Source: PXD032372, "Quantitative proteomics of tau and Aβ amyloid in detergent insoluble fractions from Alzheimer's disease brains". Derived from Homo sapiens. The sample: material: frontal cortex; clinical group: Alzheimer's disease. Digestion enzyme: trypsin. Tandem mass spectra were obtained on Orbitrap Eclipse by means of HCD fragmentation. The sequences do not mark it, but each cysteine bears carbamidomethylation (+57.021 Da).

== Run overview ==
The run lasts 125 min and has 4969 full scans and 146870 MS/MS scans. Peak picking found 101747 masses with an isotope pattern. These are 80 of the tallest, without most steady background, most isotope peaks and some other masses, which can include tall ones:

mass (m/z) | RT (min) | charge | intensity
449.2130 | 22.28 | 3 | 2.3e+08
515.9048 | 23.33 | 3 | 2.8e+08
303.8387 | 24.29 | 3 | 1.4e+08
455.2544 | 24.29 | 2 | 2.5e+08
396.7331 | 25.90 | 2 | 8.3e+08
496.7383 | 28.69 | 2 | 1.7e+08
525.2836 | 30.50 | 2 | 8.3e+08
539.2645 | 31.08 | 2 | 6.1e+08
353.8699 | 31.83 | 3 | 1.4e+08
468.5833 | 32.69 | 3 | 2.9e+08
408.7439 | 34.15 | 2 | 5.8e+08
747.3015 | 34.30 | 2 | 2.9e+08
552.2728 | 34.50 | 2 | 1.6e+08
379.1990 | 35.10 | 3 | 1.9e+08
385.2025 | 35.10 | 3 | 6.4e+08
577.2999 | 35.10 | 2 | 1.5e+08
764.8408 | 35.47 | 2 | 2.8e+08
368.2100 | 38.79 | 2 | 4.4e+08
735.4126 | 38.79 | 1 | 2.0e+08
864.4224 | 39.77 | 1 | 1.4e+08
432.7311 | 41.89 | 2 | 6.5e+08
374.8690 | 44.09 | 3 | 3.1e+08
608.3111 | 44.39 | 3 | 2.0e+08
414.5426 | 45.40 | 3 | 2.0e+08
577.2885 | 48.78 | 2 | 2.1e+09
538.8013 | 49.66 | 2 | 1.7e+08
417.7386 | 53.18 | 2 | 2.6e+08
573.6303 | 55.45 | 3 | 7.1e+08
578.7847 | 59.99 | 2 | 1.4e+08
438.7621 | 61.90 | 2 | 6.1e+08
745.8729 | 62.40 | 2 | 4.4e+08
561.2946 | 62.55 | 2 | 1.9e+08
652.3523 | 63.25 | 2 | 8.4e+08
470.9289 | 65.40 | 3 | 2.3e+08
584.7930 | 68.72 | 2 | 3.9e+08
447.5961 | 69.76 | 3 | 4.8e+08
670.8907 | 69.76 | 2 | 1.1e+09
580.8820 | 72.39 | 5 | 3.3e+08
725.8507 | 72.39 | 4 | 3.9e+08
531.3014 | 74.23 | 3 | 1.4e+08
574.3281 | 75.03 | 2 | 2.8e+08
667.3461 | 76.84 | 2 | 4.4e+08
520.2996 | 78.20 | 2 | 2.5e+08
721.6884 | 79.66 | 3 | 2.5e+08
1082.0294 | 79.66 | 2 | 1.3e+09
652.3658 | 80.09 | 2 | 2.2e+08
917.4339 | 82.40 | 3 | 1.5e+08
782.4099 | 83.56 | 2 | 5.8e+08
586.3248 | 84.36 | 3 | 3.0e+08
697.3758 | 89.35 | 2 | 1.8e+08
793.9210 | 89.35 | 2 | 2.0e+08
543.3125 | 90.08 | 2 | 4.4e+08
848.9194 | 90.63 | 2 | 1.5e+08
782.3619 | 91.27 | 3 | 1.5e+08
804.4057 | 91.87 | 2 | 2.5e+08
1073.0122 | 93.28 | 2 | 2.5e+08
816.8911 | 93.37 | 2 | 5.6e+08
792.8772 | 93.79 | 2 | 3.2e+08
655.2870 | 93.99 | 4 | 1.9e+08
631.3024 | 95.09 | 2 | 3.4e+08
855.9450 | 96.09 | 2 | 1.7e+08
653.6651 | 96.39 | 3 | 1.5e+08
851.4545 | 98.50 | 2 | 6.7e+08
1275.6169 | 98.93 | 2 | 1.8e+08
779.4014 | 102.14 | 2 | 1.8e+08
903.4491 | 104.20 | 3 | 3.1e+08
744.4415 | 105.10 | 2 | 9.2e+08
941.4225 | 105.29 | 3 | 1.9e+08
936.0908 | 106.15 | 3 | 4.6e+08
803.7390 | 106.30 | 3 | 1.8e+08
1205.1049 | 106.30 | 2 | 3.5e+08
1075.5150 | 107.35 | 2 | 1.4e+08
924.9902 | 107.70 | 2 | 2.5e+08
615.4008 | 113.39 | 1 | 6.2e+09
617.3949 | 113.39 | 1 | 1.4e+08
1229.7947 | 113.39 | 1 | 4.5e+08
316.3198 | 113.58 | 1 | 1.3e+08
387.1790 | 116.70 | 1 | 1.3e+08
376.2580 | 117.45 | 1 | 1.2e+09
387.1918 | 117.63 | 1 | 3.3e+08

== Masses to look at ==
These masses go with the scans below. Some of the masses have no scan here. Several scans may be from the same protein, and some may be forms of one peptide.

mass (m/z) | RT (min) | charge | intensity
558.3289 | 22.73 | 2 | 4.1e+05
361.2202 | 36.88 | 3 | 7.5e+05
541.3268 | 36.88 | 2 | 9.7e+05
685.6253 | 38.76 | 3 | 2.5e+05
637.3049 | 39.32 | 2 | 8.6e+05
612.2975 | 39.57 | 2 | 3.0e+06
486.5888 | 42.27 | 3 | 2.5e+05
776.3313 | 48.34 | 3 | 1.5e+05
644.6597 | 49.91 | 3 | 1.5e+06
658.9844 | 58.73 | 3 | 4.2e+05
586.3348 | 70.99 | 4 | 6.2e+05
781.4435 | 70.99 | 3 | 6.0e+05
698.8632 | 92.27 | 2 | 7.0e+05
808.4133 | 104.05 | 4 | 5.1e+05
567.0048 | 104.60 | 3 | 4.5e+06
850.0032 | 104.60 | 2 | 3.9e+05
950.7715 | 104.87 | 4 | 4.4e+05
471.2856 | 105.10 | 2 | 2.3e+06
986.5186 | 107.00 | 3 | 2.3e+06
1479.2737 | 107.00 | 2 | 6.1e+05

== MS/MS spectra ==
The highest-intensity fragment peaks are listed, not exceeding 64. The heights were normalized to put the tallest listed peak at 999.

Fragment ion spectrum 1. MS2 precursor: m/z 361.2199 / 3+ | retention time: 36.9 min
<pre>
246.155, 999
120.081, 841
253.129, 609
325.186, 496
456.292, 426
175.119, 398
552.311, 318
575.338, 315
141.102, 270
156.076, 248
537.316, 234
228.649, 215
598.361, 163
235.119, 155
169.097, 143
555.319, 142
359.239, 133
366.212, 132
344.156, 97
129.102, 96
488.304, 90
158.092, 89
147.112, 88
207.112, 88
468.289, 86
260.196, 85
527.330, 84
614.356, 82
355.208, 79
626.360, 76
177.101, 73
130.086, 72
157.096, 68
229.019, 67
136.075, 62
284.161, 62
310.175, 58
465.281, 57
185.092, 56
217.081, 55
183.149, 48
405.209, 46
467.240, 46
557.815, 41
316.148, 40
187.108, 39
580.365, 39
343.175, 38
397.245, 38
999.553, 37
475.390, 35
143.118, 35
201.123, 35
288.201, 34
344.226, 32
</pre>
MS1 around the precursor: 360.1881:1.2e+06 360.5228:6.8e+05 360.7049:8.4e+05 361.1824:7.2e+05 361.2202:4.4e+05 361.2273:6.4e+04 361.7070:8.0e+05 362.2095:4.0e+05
Potential peptides:
1) RPTLSAPLAR	high, 99%
Protein: Dynamin-3 (DNM3, Q9UQ16)
Peak assignments: 158.09 y1-NH3; 175.12 y1; 228.65 y4^2; 246.16 y2; 355.21 b3; 359.24 y3; 456.29 y4; 468.29 b4; 527.33 y5; 537.32 b5-H2O; 555.32 b5; 614.36 y6; 626.36 b6

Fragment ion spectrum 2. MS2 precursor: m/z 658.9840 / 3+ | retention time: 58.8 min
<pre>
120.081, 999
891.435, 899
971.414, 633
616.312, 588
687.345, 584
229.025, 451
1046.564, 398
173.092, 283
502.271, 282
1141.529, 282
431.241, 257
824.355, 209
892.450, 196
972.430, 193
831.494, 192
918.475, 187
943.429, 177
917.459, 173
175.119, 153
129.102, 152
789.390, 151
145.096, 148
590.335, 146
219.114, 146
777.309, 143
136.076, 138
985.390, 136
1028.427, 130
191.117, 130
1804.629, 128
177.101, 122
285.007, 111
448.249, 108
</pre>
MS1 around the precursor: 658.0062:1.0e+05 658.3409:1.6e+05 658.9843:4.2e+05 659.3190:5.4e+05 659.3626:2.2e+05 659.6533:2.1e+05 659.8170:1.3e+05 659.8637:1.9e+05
Potential peptides:
1) INTNHEDFIGFANAQQR	high, 99%
Protein: Dynamin-3 (DNM3, Q9UQ16) (or a close relative)
Peak assignments: 120.08 F immonium; 175.12 y1; 191.12 internal FA-CO; 219.11 internal FA; 431.24 y3; 502.27 y4; 616.31 y5; 687.35 y6; 824.36 b7; 891.44 y8; 943.43 a8; 971.41 b8; 1141.53 b10

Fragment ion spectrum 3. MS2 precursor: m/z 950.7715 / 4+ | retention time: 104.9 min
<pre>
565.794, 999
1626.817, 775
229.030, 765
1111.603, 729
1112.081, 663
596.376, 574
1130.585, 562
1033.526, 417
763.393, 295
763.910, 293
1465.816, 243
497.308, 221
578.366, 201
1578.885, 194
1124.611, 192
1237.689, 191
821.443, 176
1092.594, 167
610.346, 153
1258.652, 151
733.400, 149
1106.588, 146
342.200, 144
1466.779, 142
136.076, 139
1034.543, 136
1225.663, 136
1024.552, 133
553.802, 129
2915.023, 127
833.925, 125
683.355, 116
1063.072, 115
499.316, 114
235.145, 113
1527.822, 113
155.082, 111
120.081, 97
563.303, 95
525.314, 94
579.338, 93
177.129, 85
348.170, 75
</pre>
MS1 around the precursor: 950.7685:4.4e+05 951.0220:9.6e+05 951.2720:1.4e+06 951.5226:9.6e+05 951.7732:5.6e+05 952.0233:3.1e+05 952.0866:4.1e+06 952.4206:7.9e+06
Potential peptides:
1) VYSPHVLNLTLIDLPGITKVPVGDQPPDIEYQIR	fairly high, 90%
Protein: Dynamin-3 (DNM3, Q9UQ16)
Peak assignments: 136.08 Y immonium; 155.08 internal PG; 235.15 a2; 342.20 internal LID; 497.31 internal PGITK; 553.80 b10-H2O^2; 565.79 y9^2; 596.38 internal PGITKV; 610.35 b11-H2O^2; 683.36 b6; 733.40 b13^2; 821.44 y6; 1033.53 y8; 1034.54 y18^2; 1063.07 y19^2; 1106.59 b10-H2O; 1111.60 y20^2; 1124.61 b10; 1130.59 y9; 1225.66 y22^2; 1237.69 b11; 1258.65 y10; 1465.82 b13; 1578.89 b14; 1626.82 y14

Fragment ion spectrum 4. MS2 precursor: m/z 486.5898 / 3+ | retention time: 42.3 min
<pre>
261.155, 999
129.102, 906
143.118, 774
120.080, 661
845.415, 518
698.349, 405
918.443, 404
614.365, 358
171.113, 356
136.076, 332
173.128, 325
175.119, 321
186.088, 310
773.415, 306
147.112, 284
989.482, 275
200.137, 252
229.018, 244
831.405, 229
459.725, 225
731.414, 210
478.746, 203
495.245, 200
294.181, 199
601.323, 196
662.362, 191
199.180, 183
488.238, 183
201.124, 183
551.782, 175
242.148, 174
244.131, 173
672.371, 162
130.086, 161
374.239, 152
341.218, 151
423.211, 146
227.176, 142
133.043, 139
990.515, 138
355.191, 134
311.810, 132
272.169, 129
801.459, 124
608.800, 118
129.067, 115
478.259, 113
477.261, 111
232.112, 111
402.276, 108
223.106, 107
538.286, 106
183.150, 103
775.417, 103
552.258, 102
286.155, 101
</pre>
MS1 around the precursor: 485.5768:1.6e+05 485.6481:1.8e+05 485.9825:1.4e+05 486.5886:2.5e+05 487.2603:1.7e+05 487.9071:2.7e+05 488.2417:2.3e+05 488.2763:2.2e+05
Potential peptides:
1) GLANLASGCPDKVR	high, 99%
Protein: Maestro heat-like repeat-containing protein family member 1 (MROH1, Q8NDA8)
Peak assignments: 133.04 C(cam) immonium; 143.12 a2; 171.11 b2; 175.12 y1; 242.15 b3; 402.28 y3; 459.73 y8^2; 495.25 y9^2; 551.78 y10^2; 608.80 y11^2; 614.37 y5; 831.41 y7; 918.44 y8; 989.48 y9

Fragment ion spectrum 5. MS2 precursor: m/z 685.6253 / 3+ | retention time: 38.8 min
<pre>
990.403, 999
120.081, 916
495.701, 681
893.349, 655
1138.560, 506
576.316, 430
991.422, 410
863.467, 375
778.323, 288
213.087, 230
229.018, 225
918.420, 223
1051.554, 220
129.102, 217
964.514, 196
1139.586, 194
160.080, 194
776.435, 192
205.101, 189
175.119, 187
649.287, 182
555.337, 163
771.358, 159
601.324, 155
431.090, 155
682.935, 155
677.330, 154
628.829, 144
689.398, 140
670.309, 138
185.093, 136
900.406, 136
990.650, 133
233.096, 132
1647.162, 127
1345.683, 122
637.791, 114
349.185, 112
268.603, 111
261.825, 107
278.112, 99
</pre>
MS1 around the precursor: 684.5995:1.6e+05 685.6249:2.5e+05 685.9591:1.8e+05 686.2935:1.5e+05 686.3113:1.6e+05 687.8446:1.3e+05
Potential peptides:
1) EEAKTETEFPDEDEETR	fairly high, 90%
Protein: RNA-binding protein 33 (RBM33, Q96EV2)
Peak assignments: 120.08 F immonium; 175.12 y1; 185.09 internal PD-CO; 213.09 internal PD; 495.70 y8^2; 649.29 y5; 670.31 b6-H2O; 771.36 b7-H2O; 778.32 y6; 893.35 y7; 900.41 b8-H2O; 918.42 b8; 990.40 y8

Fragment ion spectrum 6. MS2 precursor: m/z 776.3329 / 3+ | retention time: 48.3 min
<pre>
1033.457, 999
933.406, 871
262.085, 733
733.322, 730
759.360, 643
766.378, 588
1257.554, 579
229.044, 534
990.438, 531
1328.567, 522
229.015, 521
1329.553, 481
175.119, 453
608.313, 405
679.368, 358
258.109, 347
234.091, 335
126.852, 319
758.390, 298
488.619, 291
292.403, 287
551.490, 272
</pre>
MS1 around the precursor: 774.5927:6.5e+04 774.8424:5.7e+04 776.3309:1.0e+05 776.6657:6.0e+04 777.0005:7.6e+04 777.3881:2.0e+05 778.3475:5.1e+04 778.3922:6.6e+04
Potential peptides:
1) TCSLGEDVHASDSSDSAFQSAR	fairly high, 90%
Protein: Prickle-like protein 1 (PRICKLE1, Q96MT3)
Peak assignments: 175.12 y1; 234.09 a2; 262.09 b2; 608.31 y5; 733.32 y14^2; 766.38 y7; 933.41 y18^2; 1033.46 y20^2; 1257.55 y12; 1328.57 y13

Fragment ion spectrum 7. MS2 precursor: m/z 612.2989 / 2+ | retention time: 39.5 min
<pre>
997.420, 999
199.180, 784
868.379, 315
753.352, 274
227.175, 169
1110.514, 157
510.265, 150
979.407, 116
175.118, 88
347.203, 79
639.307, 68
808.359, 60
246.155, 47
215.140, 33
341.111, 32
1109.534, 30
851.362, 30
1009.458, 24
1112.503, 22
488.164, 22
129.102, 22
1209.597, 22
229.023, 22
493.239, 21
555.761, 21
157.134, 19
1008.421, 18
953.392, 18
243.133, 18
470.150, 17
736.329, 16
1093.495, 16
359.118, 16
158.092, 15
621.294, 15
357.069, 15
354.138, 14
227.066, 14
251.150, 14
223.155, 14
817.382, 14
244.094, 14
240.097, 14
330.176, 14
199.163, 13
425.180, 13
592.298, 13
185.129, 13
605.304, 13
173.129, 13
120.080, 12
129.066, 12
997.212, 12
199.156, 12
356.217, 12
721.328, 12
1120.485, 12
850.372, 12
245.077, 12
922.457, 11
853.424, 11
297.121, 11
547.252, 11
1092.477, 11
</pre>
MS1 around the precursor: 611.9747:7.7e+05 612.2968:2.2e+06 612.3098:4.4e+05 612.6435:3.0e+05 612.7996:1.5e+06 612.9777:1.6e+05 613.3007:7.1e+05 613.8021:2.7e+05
Potential peptides:
1) LIEDNEYTAR	high, 99%
Protein: Proto-oncogene tyrosine-protein kinase Src (SRC, P12931) (or a close relative)
Peak assignments: 158.09 y1-NH3; 175.12 y1; 199.18 a2; 215.14 internal IE-CO; 227.07 internal ED-H2O; 227.18 b2; 243.13 internal IE; 244.09 internal NE; 245.08 internal ED; 246.16 y2; 330.18 y3-NH3; 341.11 internal EDN-H2O; 347.20 y3; 356.22 b3; 359.12 internal EDN; 488.16 internal EDNE; 493.24 y4-NH3; 510.27 y4; 555.76 y9^2; 621.29 y5-H2O; 639.31 y5; 736.33 y6-NH3; 753.35 y6; 850.37 y7-H2O; 868.38 y7; 979.41 y8-H2O; 997.42 y8; 1110.51 y9

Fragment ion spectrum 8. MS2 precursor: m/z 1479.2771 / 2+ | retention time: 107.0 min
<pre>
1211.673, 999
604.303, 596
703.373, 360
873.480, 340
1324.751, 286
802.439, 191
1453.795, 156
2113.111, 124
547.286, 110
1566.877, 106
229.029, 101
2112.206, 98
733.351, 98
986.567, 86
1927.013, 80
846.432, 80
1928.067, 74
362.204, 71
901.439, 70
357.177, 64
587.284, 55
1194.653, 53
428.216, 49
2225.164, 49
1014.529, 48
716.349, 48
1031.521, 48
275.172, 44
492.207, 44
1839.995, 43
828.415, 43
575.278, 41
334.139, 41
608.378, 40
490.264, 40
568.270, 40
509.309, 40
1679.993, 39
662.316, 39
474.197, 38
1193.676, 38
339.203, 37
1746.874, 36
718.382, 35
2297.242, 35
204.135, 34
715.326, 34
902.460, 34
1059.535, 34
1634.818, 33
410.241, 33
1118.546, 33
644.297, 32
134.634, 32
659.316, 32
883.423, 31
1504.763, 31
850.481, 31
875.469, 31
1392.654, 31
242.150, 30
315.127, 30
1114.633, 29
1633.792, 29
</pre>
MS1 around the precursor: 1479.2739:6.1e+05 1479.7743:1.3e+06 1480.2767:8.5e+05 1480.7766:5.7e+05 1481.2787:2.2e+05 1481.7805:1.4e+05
Potential peptides:
1) LQDAFSALGQSCLLELPQIAVVGGQSAGK	high, 99%
Protein: Dynamin-3 (DNM3, Q9UQ16)
Peak assignments: 204.14 y2; 242.15 b2; 275.17 y3; 334.14 internal DAF; 339.20 internal LPQ; 357.18 b3; 362.20 y4; 410.24 internal PQIA; 428.22 b4; 490.26 y5; 509.31 internal PQIAV; 547.29 y6; 575.28 b5; 587.28 y7-NH3; 604.30 y7; 608.38 internal PQIAVV; 644.30 b6-H2O; 662.32 b6; 703.37 y8; 733.35 b7; 802.44 y9; 828.42 b8-H2O; 846.43 b8; 873.48 y10; 986.57 y11; 1031.52 b10; 1114.63 y12; 1118.55 b11; 1193.68 y13-H2O; 1194.65 y13-NH3; 1211.67 y13; 1324.75 y14; 1453.80 y15; 1504.76 b14; 1566.88 y16; 1633.79 b15; 1679.99 y17; 1746.87 b16; 1840.00 y18; 1927.01 y19; 2225.16 y22

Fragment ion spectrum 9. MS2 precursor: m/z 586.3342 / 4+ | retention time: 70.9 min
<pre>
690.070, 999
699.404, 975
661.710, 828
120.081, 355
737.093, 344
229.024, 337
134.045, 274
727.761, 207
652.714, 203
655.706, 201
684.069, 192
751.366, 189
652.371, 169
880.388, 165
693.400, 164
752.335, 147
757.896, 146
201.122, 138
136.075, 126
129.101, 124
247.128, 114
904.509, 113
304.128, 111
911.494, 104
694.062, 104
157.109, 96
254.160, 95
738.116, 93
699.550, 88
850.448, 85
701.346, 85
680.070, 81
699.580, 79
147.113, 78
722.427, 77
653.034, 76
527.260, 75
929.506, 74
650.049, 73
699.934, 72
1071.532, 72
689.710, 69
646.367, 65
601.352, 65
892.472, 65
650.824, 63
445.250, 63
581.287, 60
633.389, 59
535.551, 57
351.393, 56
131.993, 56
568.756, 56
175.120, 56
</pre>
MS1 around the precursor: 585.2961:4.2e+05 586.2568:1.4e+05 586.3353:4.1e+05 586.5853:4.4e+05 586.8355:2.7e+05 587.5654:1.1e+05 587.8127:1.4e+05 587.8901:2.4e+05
Potential peptides:
1) RPPPSPTRPTIIRPLESSLLD	fairly high, 90%
Protein: Dynamin-3 (DNM3, Q9UQ16)
Peak assignments: 134.05 y1; 247.13 y2; 254.16 b2; 445.25 b8^2; 661.71 b18^3; 699.40 b19^3; 737.09 b20^3; 904.51 y16^2

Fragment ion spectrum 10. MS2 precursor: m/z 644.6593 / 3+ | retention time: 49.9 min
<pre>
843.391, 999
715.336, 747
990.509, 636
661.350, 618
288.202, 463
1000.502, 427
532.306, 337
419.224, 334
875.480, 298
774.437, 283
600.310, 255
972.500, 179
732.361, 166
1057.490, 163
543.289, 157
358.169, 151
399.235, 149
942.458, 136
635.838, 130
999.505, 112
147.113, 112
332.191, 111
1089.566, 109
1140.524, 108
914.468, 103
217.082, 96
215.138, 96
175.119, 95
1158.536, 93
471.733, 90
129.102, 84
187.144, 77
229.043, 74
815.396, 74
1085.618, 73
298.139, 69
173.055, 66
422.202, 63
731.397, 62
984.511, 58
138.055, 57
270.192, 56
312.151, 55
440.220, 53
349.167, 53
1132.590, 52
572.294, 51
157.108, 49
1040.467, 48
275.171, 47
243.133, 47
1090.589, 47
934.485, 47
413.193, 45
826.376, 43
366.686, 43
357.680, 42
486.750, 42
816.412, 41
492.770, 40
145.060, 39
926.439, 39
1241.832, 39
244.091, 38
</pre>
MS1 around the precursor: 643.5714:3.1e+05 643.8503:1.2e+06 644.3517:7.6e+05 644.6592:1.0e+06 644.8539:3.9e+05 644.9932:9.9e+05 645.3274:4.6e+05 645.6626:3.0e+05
Potential peptides:
1) RIEGSGDQVDTLELSGGAK	high, 99%
Protein: Dynamin-3 (DNM3, Q9UQ16)
Peak assignments: 129.10 y1-H2O; 145.06 internal GS; 147.11 y1; 173.06 internal GD; 187.14 internal TL-CO; 215.14 internal TL; 217.08 internal DT; 243.13 internal IE; 244.09 internal DQ; 270.19 b2; 275.17 y3; 332.19 y4; 349.17 b7-H2O^2; 358.17 b7^2; 399.24 b3; 413.19 b8-H2O^2; 419.22 y5; 422.20 b8^2; 471.73 b9^2; 486.75 y10-H2O^2; 532.31 y6; 543.29 b5; 600.31 b6; 661.35 y7; 715.34 b7; 774.44 y8; 815.40 a8; 826.38 b8-NH3; 843.39 b8; 875.48 y9; 914.47 a9; 942.46 b9; 972.50 y10-H2O; 990.51 y10; 1040.47 b10-NH3; 1057.49 b10; 1089.57 y11; 1140.52 b11-H2O; 1158.54 b11

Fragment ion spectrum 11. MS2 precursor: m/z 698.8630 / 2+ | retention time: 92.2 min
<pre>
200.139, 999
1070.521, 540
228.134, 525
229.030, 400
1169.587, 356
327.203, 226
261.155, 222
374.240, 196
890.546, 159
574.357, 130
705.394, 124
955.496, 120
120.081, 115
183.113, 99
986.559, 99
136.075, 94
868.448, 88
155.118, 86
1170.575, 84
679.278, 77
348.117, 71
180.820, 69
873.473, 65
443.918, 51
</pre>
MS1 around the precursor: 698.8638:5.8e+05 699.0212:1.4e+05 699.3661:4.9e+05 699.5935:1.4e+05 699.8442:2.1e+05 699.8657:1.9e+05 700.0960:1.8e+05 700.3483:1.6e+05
Potential peptides:
1) NLVDSYMSIINK	high, 99%
Protein: Dynamin-3 (DNM3, Q9UQ16)
Peak assignments: 136.08 Y immonium; 200.14 a2; 228.13 b2; 261.16 y2; 327.20 b3; 374.24 y3; 574.36 y5; 705.39 y6; 955.50 y8; 1070.52 y9; 1169.59 y10

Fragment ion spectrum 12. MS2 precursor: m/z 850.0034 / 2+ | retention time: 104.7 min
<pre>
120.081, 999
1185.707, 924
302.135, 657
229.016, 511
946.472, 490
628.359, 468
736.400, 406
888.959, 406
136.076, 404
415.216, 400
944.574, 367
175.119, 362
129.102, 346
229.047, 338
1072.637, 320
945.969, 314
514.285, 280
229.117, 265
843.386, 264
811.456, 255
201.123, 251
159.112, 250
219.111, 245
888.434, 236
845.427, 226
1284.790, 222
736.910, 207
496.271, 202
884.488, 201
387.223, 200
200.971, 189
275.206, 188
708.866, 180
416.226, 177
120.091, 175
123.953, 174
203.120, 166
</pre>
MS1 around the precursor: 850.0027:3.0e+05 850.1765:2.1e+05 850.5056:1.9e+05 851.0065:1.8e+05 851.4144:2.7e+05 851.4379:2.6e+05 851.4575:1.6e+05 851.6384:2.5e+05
Potential peptides:
1) SVDLVIQELINTVKK	high, 99%
Protein: Dynamin-3 (DNM3, Q9UQ16)
Peak assignments: 129.10 y1-H2O; 159.11 a2; 275.21 y2; 302.14 b3; 387.22 a4; 415.22 b4; 496.27 b5-H2O; 514.29 b5; 884.49 b8; 944.57 y8; 1072.64 y9; 1185.71 y10; 1284.79 y11

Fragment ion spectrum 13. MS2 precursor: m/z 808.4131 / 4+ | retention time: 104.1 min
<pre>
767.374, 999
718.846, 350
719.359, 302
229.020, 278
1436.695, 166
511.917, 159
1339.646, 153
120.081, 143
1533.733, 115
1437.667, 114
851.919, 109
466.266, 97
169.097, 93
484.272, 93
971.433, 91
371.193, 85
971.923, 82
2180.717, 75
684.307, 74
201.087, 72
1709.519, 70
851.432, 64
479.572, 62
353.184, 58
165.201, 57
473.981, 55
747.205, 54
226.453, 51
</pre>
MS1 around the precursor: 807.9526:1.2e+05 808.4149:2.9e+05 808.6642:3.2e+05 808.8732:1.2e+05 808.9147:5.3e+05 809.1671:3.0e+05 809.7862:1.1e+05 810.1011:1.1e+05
Potential peptides:
1) EALGIIGDISTATVSTPAPPPVDDSWIQHSR	low, 60%
Protein: Dynamin-3 (DNM3, Q9UQ16), if the peptide is right
Peak assignments: 169.10 internal PA; 201.09 b2; 353.18 b4-H2O; 371.19 b4; 466.27 b5-H2O; 479.57 y12^3; 484.27 b5; 511.92 y13^3; 718.85 y12^2; 767.37 y13^2; 851.43 y15^2; 1339.65 y11; 1436.70 y12; 1533.73 y13

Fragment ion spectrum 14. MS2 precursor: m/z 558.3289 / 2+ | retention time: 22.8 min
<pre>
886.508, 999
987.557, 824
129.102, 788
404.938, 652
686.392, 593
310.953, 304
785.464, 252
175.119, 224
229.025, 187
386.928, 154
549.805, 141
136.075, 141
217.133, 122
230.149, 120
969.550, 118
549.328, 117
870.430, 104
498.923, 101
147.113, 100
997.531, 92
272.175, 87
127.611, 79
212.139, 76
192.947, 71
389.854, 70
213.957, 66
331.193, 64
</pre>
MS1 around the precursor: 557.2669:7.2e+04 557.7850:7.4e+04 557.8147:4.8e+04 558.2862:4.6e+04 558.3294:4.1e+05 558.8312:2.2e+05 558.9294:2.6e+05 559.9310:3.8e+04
Potential peptides:
1) KTTVGNQVIR	high, 99%
Protein: a variant or close relative of Dynamin-3 (DNM3, Q9UQ16)
Peak assignments: 175.12 y1; 212.14 b2-H2O; 230.15 b2; 331.19 b3; 549.33 p-H2O^2; 686.39 y6; 785.46 y7; 886.51 y8; 969.55 y9-H2O; 987.56 y9

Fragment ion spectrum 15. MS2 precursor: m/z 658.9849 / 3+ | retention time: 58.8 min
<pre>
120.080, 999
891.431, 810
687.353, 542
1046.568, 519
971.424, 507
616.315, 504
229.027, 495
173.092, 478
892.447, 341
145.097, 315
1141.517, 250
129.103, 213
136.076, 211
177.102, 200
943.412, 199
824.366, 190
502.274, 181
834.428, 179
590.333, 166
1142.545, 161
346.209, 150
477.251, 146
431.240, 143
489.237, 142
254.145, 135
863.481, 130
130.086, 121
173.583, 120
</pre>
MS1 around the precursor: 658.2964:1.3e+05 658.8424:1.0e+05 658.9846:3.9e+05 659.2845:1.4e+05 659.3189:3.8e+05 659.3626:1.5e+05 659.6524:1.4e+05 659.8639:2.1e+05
The same precursor as scan 2 and at about the same time. Shared peaks include that scan's b7, b8, b10, y3, y4, y5, y6 and y8.
Potential peptides:
1) INTNHEDFIGFANAQQR	high, 99%
Protein: Dynamin-3 (DNM3, Q9UQ16) (or a close relative)
Peak assignments: 120.08 F immonium; 431.24 y3; 502.27 y4; 616.32 y5; 687.35 y6; 824.37 b7; 834.43 y7; 891.43 y8; 971.42 b8; 1141.52 b10

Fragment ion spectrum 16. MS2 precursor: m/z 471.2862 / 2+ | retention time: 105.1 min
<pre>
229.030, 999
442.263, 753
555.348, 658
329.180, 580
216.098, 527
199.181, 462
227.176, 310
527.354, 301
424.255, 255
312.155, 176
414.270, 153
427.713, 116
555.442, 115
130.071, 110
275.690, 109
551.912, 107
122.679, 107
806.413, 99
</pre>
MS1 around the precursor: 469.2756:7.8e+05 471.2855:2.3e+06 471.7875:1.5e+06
Potential peptides:
1) QSLLLSPAL	fairly high, 95%
Protein: Prickle-like protein 1 (PRICKLE1, Q96MT3)
Peak assignments: 199.18 internal LL-CO; 216.10 b2; 227.18 internal LL; 312.16 b3-NH3; 329.18 b3; 414.27 a4; 424.26 b4-H2O; 442.26 b4; 527.35 a5; 555.35 b5

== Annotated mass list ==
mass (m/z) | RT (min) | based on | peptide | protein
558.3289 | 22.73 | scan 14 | KTTVGNQVIR | a variant or close relative of DNM3
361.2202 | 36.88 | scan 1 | RPTLSAPLAR | DNM3
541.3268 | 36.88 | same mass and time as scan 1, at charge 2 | RPTLSAPLAR | DNM3
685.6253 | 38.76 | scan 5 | EEAKTETEFPDEDEETR | RBM33
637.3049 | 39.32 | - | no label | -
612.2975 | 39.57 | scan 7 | LIEDNEYTAR | SRC (or a close relative)
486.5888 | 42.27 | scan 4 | GLANLASGCPDKVR | MROH1
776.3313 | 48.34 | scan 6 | TCSLGEDVHASDSSDSAFQSAR | PRICKLE1
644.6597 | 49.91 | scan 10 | RIEGSGDQVDTLELSGGAK | DNM3
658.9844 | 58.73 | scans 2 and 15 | INTNHEDFIGFANAQQR | DNM3 (or a close relative)
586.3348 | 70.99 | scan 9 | RPPPSPTRPTIIRPLESSLLD | DNM3
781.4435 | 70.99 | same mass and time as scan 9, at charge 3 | RPPPSPTRPTIIRPLESSLLD | DNM3
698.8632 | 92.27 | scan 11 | NLVDSYMSIINK | DNM3
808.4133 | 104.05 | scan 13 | EALGIIGDISTATVSTPAPPPVDDSWIQHSR (uncertain) | DNM3, if the peptide is right
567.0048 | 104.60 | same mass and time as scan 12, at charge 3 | SVDLVIQELINTVKK | DNM3
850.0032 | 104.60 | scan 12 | SVDLVIQELINTVKK | DNM3
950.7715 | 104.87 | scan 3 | VYSPHVLNLTLIDLPGITKVPVGDQPPDIEYQIR | DNM3
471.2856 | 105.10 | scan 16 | QSLLLSPAL | PRICKLE1
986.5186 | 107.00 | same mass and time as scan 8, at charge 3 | LQDAFSALGQSCLLELPQIAVVGGQSAGK | DNM3
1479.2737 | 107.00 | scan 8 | LQDAFSALGQSCLLELPQIAVVGGQSAGK | DNM3

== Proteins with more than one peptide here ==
- Scans 1, 2, 3, 8, 9, 10, 11, 12, 14 and 15: 9 peptides of Dynamin-3 (DNM3, Q9UQ16) or of its close relatives. Scan 13 may belong here too.
- Scans 6 and 16: 2 peptides of Prickle-like protein 1 (PRICKLE1, Q96MT3). These scans cover residues 305-326 and 348-356 of its 831 residues.